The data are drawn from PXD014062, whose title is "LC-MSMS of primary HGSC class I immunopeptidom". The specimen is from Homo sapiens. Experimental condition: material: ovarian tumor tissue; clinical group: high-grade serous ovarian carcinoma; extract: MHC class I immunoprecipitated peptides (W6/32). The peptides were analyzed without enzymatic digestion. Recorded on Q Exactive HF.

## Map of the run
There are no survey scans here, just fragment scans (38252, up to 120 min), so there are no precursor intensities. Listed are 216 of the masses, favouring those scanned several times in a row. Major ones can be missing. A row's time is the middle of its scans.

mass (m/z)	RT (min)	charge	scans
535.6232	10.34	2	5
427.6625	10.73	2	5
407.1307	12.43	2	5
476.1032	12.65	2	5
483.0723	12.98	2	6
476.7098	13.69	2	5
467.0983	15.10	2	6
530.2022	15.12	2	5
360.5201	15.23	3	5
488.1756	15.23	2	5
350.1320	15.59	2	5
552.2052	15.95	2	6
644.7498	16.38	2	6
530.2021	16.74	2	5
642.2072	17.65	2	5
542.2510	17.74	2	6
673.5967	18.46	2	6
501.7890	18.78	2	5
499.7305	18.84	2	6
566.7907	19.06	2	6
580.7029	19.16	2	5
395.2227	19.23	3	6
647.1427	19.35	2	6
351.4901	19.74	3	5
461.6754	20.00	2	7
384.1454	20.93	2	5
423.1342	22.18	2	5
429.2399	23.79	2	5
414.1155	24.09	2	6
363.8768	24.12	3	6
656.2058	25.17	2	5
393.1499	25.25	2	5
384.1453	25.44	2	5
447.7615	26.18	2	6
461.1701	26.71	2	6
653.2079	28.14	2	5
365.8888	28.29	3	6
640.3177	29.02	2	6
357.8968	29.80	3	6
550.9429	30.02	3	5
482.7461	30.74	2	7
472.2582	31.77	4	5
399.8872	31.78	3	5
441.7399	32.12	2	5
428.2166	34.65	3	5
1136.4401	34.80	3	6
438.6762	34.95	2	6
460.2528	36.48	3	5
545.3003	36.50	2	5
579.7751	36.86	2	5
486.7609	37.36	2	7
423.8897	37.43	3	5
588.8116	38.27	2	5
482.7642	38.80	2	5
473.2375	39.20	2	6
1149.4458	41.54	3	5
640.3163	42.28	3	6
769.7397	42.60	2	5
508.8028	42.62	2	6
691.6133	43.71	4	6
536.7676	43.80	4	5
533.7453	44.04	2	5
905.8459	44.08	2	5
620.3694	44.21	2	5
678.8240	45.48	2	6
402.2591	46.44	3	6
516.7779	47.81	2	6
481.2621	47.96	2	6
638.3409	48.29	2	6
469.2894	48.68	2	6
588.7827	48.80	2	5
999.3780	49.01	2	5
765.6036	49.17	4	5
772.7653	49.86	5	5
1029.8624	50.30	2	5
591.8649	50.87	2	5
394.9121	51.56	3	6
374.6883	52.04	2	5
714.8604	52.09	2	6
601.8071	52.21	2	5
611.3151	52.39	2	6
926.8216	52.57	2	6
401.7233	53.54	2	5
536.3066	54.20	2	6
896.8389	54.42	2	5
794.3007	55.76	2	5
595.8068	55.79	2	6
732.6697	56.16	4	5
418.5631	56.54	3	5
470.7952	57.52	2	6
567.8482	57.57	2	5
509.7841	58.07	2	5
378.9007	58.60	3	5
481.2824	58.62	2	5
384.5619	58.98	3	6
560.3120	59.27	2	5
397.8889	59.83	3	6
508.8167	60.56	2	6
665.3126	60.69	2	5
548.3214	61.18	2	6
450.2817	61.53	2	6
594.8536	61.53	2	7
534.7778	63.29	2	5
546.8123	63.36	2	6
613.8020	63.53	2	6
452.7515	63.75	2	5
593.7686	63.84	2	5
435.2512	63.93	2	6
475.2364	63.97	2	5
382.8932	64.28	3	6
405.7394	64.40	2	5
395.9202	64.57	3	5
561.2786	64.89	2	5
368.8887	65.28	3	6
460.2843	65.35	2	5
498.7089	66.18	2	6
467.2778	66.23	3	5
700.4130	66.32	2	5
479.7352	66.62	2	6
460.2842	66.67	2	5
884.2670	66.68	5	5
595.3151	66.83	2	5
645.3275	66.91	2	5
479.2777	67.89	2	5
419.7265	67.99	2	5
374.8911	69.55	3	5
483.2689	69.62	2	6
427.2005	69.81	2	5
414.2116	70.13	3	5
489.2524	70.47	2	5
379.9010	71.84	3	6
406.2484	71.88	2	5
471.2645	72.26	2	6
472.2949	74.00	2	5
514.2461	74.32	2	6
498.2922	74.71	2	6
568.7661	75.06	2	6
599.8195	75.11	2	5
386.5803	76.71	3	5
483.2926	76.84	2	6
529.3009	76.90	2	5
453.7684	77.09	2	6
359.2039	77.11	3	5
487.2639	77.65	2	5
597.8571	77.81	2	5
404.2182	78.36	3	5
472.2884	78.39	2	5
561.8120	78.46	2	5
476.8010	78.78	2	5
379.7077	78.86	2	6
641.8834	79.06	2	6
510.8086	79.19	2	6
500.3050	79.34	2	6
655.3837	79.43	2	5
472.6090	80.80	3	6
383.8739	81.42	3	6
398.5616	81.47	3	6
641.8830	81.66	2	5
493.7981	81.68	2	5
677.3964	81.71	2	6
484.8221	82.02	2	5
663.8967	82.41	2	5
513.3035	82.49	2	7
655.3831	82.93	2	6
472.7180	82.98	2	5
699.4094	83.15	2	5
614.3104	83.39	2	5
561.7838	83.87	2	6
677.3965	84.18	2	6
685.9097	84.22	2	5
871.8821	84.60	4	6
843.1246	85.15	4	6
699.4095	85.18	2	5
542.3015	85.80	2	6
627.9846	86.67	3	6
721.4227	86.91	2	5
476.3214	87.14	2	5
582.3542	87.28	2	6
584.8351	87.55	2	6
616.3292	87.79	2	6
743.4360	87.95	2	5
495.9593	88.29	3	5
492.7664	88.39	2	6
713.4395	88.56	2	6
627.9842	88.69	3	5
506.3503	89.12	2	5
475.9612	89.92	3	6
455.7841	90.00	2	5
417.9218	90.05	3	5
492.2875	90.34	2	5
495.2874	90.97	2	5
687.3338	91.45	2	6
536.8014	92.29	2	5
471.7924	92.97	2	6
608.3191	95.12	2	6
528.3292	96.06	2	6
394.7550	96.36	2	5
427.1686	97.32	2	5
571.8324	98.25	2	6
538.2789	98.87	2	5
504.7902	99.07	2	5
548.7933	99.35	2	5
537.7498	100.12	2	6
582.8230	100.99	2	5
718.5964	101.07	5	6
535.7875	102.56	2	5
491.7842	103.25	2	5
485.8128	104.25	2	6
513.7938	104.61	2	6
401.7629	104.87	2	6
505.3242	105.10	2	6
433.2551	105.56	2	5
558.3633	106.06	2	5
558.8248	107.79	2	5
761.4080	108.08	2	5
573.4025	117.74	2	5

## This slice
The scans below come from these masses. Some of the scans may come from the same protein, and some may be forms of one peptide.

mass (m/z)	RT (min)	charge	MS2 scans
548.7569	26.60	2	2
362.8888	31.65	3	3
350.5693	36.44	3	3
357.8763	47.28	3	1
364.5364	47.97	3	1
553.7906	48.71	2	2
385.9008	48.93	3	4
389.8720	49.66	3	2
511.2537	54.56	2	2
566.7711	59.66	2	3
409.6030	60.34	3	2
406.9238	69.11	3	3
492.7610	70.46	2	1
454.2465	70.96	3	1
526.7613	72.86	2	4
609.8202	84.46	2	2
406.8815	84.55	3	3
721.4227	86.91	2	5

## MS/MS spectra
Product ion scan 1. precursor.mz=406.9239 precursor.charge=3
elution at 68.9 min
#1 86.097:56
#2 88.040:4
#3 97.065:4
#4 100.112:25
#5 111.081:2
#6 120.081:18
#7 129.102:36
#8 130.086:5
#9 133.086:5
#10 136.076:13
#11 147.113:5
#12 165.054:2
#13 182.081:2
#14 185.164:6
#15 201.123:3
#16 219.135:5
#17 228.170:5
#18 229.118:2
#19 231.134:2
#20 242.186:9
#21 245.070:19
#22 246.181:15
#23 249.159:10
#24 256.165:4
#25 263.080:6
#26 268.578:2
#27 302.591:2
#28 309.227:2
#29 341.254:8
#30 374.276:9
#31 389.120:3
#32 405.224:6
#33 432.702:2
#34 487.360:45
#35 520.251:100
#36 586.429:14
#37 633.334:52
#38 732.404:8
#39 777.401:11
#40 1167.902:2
Call: RTFDLVLKVK (99%)
Source protein: DENN domain-containing protein 1B (DENND1B, Q6P3S1)
Ion assignments: b4 = 520.251, immonium L/I = 86.097, b5 = 633.334, y4 = 487.360, y1-H2O = 129.102, immonium F = 120.081, y2 = 246.181, y5 = 586.429, int LK = 242.186, y3 = 374.276, int VLK = 341.254, b6 = 732.404, b3 = 405.224, y1 = 147.113, y1-NH3 = 130.086, y2-H2O = 228.170, immonium D = 88.040, int DL-CO = 201.123, int DL = 229.118

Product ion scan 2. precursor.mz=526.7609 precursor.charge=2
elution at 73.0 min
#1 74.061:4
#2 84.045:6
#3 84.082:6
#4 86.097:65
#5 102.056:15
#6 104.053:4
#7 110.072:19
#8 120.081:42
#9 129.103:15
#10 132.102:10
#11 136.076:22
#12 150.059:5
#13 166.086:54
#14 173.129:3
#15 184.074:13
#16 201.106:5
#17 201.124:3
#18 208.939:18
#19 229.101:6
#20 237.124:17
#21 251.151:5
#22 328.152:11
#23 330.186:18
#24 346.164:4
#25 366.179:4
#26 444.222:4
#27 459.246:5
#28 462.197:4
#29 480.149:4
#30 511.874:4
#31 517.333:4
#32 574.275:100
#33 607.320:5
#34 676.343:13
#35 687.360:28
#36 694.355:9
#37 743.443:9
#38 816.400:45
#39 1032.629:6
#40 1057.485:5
Call: HAHLDIEAF (99%)
Source protein: Argininosuccinate synthase (ASS1, P00966)
Ion assignments: b5 = 574.275, immonium L/I = 86.097, y1 = 166.086, b7 = 816.400, immonium F = 120.081, b6 = 687.360, immonium H = 110.072, y2 = 237.124, immonium E = 102.056, b3-H2O = 328.152, immonium E-H2O = 84.045, int HL = 251.151, b4 = 459.246, b3 = 346.164, int HLD = 366.179, b8(2+) = 444.222

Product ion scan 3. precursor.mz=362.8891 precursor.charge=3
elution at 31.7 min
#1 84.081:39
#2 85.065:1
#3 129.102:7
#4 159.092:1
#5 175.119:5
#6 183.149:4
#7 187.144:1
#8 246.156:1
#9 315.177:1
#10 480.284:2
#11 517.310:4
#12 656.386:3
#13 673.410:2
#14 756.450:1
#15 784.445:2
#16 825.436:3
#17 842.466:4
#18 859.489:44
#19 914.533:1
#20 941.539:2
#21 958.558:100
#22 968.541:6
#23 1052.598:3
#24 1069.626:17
Call: KVWRGTLAR (99%)
Source protein: Unconventional myosin-Id (MYO1D, O94832)
Ion assignments: y8 = 958.558, y7 = 859.489, immonium K-NH3 = 84.081, y1 = 175.119, y5 = 517.310, y7-NH3 = 842.466, y6-NH3 = 656.386, y8-NH3 = 941.539, y6 = 673.410, int RGT = 315.177, immonium W = 159.092, y2 = 246.156

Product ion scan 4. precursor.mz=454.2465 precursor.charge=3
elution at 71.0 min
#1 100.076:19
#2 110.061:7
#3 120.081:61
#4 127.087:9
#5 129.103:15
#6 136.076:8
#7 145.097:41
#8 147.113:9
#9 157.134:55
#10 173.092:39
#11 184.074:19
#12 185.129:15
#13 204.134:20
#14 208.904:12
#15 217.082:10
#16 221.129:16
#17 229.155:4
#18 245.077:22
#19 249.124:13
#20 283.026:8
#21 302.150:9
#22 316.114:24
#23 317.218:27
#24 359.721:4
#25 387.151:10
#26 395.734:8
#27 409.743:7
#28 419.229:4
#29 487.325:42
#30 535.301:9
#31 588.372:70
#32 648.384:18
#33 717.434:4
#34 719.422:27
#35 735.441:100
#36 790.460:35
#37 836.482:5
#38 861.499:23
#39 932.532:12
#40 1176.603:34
Call: ALDEAAAALTRMK (99%)
Source protein: Ankyrin repeat and KH domain-containing protein 1 (ANKHD1, Q8IWZ3)
Ion assignments: a2 = 157.134, y7 = 790.460, y11 = 1176.603, y6 = 719.422, int DEA = 316.114, y8 = 861.499, y5 = 648.384, y1-H2O = 129.103, b2 = 185.129, y9 = 932.532, int DEAA = 387.151, y4 = 535.301, y1 = 147.113, y7(2+) = 395.734

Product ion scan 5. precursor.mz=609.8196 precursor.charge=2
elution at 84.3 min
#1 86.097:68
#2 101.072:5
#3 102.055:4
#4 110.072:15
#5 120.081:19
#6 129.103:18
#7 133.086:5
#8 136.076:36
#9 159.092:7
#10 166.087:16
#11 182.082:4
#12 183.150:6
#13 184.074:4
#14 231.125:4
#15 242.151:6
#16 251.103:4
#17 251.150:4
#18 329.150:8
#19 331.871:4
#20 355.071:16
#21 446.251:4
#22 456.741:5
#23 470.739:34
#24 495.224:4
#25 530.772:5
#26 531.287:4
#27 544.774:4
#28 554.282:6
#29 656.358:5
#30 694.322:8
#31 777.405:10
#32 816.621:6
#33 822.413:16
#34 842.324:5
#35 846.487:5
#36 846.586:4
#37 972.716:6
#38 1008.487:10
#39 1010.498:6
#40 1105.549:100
Call: IPWKHIDYF (98%)
Source protein: Unconventional myosin-Id (MYO1D, O94832)
Ion assignments: y8 = 1105.549, immonium L/I = 86.097, immonium Y = 136.076, immonium F = 120.081, y6 = 822.413, y1 = 166.087, immonium H = 110.072, y7 = 1008.487, int PWKHID = 777.405, y2 = 329.150, y5 = 694.322, immonium W = 159.092, a2 = 183.150, int HI = 251.150

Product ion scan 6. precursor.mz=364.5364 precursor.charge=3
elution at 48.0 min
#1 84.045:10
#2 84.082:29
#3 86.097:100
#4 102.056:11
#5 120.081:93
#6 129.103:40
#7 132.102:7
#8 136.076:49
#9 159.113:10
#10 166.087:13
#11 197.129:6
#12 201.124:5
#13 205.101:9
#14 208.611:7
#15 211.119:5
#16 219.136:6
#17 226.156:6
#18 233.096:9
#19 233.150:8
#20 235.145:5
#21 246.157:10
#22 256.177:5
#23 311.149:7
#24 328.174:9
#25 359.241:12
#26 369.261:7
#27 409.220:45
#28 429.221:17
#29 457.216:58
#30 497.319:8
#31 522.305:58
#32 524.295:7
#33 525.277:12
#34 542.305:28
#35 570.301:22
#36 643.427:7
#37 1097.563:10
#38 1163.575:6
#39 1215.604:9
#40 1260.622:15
Call: GRNELIARY (99%)
Source protein: Transcriptional enhancer factor TEF-3 (TEAD4, Q15561) (or a close relative)
Ion assignments: immonium L/I = 86.097, b4 = 457.216, y4 = 522.305, immonium Y = 136.076, y3 = 409.220, a5 = 542.305, b5 = 570.301, a4 = 429.221, immonium E = 102.056, immonium E-H2O = 84.045, b3 = 328.174, b3-NH3 = 311.149

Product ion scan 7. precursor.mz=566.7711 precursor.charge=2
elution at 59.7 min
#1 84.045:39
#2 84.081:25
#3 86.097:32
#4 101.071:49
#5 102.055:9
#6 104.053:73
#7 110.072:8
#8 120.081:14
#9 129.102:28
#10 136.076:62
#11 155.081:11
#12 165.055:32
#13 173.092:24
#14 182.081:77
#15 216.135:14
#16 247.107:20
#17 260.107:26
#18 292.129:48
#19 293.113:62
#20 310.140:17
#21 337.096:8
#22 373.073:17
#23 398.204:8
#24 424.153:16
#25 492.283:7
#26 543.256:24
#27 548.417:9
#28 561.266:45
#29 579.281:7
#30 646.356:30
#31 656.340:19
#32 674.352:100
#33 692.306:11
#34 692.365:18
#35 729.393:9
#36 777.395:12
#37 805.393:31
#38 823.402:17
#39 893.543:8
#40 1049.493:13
Call: EASKYIMQY (99%)
Source protein: Unconventional myosin-Id (MYO1D, O94832)
Ion assignments: b6-H2O = 674.352, y1 = 182.081, immonium M = 104.053, immonium Y = 136.076, y2-NH3 = 293.113, immonium Q = 101.071, y2-H2O = 292.129, b5-H2O = 561.266, immonium E-H2O = 84.045, immonium L/I = 86.097, b7-H2O = 805.393, int MQ = 260.107, immonium K-NH3 = 84.081, a2 = 173.092, b6 = 692.365, y2 = 310.140, b7 = 823.402, y3-NH3 = 424.153, int SK = 216.135, a1 = 102.055, b4-H2O = 398.204, int SKYI = 492.283, b5 = 579.281

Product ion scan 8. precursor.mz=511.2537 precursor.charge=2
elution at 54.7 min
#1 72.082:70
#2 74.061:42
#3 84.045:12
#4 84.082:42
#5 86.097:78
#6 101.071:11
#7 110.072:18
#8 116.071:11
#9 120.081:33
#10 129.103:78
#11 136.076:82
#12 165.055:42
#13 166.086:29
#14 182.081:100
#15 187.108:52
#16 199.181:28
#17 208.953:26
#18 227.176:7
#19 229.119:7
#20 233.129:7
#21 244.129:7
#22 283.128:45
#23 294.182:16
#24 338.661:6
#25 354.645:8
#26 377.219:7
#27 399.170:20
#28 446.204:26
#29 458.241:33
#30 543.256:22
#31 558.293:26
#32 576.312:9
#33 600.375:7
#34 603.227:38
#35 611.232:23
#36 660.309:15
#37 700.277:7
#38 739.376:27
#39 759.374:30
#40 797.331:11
Call: YPGQPPVTY (90%)
Source protein: Annexin A11 (ANXA11, P50995)
Ion assignments: y1 = 182.081, immonium Y = 136.076, immonium V = 72.082, y2 = 283.128, immonium T = 74.061, b7 = 739.376, y5-H2O = 558.293, b4 = 446.204, b5 = 543.256, int PPV = 294.182, immonium Q-NH3 = 84.045, immonium Q = 101.071, int PGQPPV = 576.312, a2 = 233.129

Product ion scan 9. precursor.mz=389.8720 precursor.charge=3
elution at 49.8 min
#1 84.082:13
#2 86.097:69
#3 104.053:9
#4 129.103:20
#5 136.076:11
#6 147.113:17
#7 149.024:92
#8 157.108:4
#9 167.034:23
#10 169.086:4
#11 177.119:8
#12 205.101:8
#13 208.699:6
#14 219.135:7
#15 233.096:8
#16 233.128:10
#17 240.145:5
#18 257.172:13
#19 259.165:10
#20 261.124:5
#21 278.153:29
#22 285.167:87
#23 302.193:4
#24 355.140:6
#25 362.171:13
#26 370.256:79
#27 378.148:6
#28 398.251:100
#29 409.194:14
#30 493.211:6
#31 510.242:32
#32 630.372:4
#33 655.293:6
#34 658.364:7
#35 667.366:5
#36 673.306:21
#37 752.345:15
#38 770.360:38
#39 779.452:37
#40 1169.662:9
Call: RQIPYTMMK (99%)
Source protein: Solute carrier family 25 member 3 (SLC25A3, Q00325)
Ion assignments: b3 = 398.251, b2 = 285.167, a3 = 370.256, immonium L/I = 86.097, y6 = 770.360, y4 = 510.242, y2 = 278.153, y5 = 673.306, y1-H2O = 129.103, y1 = 147.113, y6-H2O = 752.345, y3 = 409.194, int PYT = 362.171, immonium K-NH3 = 84.082, a2 = 257.172, immonium Y = 136.076, immonium M = 104.053, int TM = 233.096, y3(2+) = 205.101, b5 = 658.364, y5-H2O = 655.293, y4-NH3 = 493.211, y2-NH3 = 261.124, a5 = 630.372

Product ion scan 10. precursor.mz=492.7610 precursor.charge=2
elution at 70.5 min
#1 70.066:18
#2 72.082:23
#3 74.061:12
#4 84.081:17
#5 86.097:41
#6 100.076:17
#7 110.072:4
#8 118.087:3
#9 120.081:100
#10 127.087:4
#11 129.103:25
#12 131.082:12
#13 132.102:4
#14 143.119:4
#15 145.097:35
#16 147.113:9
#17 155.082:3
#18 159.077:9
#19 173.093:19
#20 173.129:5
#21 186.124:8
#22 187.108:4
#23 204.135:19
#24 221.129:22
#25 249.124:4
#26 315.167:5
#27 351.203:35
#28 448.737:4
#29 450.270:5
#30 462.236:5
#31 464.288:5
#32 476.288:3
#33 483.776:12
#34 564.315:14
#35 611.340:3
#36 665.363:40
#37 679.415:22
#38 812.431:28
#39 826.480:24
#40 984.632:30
Call: ATFTNVFGK (99%)
Source protein: Ankyrin repeat and KH domain-containing protein 1 (ANKHD1, Q8IWZ3)
Ion assignments: immonium F = 120.081, y6 = 665.363, y3 = 351.203, a2 = 145.097, y7 = 812.431, y1-H2O = 129.103, immonium V = 72.082, int TF-CO = 221.129, b2 = 173.093, y2 = 204.135, immonium K-NH3 = 84.081, y5 = 564.315, immonium T = 74.061, y1 = 147.113, y2-H2O = 186.124, int FTNV = 462.236, int TNV = 315.167, y4 = 450.270, y2-NH3 = 187.108, int TF = 249.124, b2-H2O = 155.082

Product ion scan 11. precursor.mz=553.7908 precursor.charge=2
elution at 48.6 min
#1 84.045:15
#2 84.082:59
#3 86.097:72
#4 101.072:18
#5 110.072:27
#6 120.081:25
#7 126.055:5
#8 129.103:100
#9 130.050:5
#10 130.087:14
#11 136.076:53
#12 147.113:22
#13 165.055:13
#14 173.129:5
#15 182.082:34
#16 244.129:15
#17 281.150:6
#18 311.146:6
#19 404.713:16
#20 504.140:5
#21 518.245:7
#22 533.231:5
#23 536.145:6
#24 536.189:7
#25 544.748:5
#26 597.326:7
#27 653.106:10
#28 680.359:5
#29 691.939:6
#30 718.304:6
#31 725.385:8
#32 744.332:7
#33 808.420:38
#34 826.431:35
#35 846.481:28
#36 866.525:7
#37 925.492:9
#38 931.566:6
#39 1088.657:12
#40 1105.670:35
Call: KPEEIQTVY (99%)
Source protein: Unconventional myosin-Id (MYO1D, O94832)
Ion assignments: immonium L/I = 86.097, immonium K-NH3 = 84.082, immonium Y = 136.076, b7-H2O = 808.420, b7 = 826.431, y1 = 182.082, immonium Q = 101.072, b7-H2O(2+) = 404.713, immonium E-H2O = 84.045, b8 = 925.492, b6 = 725.385, b5 = 597.326, y2 = 281.150

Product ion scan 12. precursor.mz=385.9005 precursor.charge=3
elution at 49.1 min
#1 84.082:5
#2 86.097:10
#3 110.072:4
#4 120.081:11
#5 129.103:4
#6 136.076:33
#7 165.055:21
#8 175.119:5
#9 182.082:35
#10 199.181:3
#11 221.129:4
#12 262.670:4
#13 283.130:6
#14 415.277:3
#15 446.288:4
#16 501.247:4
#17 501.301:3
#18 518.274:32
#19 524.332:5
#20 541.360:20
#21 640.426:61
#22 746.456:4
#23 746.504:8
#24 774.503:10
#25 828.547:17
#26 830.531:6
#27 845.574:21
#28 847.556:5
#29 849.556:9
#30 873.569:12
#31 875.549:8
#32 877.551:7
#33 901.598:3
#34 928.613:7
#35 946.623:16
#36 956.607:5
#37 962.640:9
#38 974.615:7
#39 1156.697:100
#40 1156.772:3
Call: KRLKTFVTY (75%) / KIKRSLFTY (15%)
The fragments do not clearly separate these candidates.
Source protein: Baculoviral IAP repeat-containing protein 1 (NAIP, Q13075), if the peptide is right
Ion assignments (top candidate): y1 = 182.082, immonium Y = 136.076, a7 = 845.574, a8 = 946.623, b7 = 873.569, immonium F = 120.081, b6 = 774.503, immonium L/I = 86.097, a6 = 746.504, b8 = 974.615, y2 = 283.130, b8-H2O = 956.607, immonium K-NH3 = 84.082

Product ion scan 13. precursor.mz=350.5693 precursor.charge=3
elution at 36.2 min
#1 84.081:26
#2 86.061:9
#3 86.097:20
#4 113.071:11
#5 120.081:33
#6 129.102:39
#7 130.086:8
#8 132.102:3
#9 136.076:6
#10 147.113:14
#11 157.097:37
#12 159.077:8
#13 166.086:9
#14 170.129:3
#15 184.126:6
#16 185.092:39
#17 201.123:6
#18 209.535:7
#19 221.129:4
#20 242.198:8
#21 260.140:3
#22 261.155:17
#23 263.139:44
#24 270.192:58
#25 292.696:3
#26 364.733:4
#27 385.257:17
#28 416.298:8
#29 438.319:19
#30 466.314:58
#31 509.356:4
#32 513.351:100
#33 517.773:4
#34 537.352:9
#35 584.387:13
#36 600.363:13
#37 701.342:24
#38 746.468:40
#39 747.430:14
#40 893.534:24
Call: RLPVAPLRK (99%)
Source protein: Complement C1s subcomponent (C1S, P09871)
Ion assignments: y4 = 513.351, b2 = 270.192, b4 = 466.314, y1-H2O = 129.102, immonium K-NH3 = 84.081, immonium L/I = 86.097, a4 = 438.319, y1 = 147.113, y5 = 584.387, b5 = 537.352, a2 = 242.198, y3 = 416.298, y1-NH3 = 130.086, b3(2+) = 184.126, a5 = 509.356, y5(2+) = 292.696

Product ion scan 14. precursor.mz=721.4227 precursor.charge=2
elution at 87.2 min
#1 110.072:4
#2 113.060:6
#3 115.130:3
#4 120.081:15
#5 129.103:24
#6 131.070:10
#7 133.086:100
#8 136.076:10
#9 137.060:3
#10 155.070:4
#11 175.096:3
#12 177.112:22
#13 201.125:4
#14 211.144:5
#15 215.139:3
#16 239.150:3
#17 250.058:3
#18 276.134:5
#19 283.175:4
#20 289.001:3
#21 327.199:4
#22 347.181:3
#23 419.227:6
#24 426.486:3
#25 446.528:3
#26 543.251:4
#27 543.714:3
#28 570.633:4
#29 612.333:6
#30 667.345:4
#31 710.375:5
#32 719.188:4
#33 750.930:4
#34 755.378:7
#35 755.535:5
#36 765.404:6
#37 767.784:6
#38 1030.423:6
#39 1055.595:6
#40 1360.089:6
Call: unidentified

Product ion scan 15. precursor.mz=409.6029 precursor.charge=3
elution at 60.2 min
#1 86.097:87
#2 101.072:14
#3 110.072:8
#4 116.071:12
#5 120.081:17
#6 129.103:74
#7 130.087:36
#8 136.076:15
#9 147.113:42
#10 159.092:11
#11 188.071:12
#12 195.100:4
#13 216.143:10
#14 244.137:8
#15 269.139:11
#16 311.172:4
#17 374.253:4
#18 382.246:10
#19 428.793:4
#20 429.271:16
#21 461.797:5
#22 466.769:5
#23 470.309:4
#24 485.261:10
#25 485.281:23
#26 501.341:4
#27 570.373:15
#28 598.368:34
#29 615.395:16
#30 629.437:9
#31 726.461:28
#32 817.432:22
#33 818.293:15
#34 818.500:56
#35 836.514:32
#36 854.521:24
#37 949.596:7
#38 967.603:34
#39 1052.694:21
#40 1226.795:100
Call: RLSQLKQLLK (99%)
Source protein: Coiled-coil domain-containing protein 124 (CCDC124, Q96CT7)
Ion assignments: prec = 1226.795, immonium L/I = 86.097, y1-H2O = 129.103, y1 = 147.113, y1-NH3 = 130.087, b8 = 967.603, b5 = 598.368, b7-H2O = 836.514, b6 = 726.461, b7 = 854.521, b4 = 485.281, y9-H2O = 1052.694, a5 = 570.373, immonium Q = 101.072, y5 = 629.437, b8-H2O = 949.596, y8-H2O(2+) = 470.309, y4 = 501.341

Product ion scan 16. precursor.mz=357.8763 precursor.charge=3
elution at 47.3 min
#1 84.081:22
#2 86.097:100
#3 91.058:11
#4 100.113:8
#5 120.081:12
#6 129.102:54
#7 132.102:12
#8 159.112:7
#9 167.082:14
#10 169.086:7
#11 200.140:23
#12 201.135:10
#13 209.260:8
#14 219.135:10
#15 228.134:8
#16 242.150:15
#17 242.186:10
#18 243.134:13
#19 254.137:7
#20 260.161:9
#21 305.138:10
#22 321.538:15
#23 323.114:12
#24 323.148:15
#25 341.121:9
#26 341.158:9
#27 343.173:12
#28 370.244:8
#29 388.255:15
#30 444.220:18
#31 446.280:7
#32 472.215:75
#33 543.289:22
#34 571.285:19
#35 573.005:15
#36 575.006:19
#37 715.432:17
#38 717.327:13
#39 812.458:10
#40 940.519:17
Call: ARDEVIKQL (99%)
Source protein: Myosin-10 (MYH10, P35580)
Ion assignments: immonium L/I = 86.097, b4 = 472.215, immonium K-NH3 = 84.081, a5 = 543.289, b5 = 571.285, a4 = 444.220, b8 = 940.519, y2-H2O = 242.150, y3 = 388.255, y2-NH3 = 243.134, b3 = 343.173, y1 = 132.102, b7 = 812.458, int IK = 242.186, y2 = 260.161, y3-H2O = 370.244

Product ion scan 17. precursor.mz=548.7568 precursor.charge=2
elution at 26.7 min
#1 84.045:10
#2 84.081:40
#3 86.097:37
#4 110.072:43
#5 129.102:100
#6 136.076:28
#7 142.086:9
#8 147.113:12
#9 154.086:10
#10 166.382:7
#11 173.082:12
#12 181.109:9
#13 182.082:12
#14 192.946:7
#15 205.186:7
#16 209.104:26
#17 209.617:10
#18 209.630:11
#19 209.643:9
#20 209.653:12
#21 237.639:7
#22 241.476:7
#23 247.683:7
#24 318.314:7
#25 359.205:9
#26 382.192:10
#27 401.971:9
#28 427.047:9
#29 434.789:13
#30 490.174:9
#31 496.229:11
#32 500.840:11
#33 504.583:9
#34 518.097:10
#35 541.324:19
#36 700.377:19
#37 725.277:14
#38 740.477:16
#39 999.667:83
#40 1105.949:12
Call: unassigned

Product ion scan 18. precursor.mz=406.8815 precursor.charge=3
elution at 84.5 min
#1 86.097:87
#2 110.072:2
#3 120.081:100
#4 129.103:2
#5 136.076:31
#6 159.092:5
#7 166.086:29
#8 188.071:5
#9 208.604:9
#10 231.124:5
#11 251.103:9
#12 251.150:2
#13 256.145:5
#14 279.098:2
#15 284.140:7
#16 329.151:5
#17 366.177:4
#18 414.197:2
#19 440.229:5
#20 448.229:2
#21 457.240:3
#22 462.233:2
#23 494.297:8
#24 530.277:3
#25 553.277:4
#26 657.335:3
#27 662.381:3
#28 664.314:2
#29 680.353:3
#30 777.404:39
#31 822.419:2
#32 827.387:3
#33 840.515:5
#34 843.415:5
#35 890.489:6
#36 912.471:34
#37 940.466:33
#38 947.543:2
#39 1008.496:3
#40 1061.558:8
The same neutral mass as scan 5, in a different charge state and at about the same time. Recurring here: that scan's y1, y2, y6 and y7.
Call: IPWKHIDYF (99%)
Source protein: Unconventional myosin-Id (MYO1D, O94832)
Ion assignments: immonium F = 120.081, immonium L/I = 86.097, int PWKHID = 777.404, immonium Y = 136.076, y1 = 166.086, int DY-CO = 251.103, int PW = 284.140, b7 = 890.489, int PW-CO = 256.145, immonium W = 159.092, y2 = 329.151, int HID = 366.177, y8(2+) = 553.277, b5 = 662.381, y7 = 1008.496, int HI = 251.150, y6 = 822.419, immonium H = 110.072, int DY = 279.098

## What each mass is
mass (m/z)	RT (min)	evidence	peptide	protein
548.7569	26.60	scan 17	no label	-
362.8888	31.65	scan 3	KVWRGTLAR	MYO1D
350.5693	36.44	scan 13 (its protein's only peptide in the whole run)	RLPVAPLRK	C1S (rests on one peptide)
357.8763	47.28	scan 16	ARDEVIKQL	MYH10
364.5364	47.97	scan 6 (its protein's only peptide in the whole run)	GRNELIARY	TEAD4 (or a close relative) (rests on one peptide)
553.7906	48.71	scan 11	KPEEIQTVY	MYO1D
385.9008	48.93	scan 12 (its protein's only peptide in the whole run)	KRLKTFVTY (uncertain)	NAIP, if the peptide is right (rests on one peptide)
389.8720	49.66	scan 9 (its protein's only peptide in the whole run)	RQIPYTMMK	SLC25A3 (rests on one peptide)
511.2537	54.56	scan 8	YPGQPPVTY	ANXA11
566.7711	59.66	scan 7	EASKYIMQY	MYO1D
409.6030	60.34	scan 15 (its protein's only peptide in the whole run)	RLSQLKQLLK	CCDC124 (rests on one peptide)
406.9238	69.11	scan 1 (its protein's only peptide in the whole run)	RTFDLVLKVK	DENND1B (rests on one peptide)
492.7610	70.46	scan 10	ATFTNVFGK	ANKHD1
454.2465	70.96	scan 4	ALDEAAAALTRMK	ANKHD1
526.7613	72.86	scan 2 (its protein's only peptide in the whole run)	HAHLDIEAF	ASS1 (rests on one peptide)
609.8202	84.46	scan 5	IPWKHIDYF	MYO1D
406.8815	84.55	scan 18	IPWKHIDYF	MYO1D
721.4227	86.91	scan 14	likely an ethoxylated polymer, in a series with steps of C2H4O	-

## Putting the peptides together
- Scans 3, 5, 7, 11 and 18: 4 peptides of Unconventional myosin-Id (MYO1D, O94832). These scans cover residues 110-118, 260-268, 428-436 and 707-715 of its 1006 residues.
- Scans 4 and 10: 2 peptides of Ankyrin repeat and KH domain-containing protein 1 (ANKHD1, Q8IWZ3). These scans cover residues 182-194 and 1522-1530 of its 2542 residues.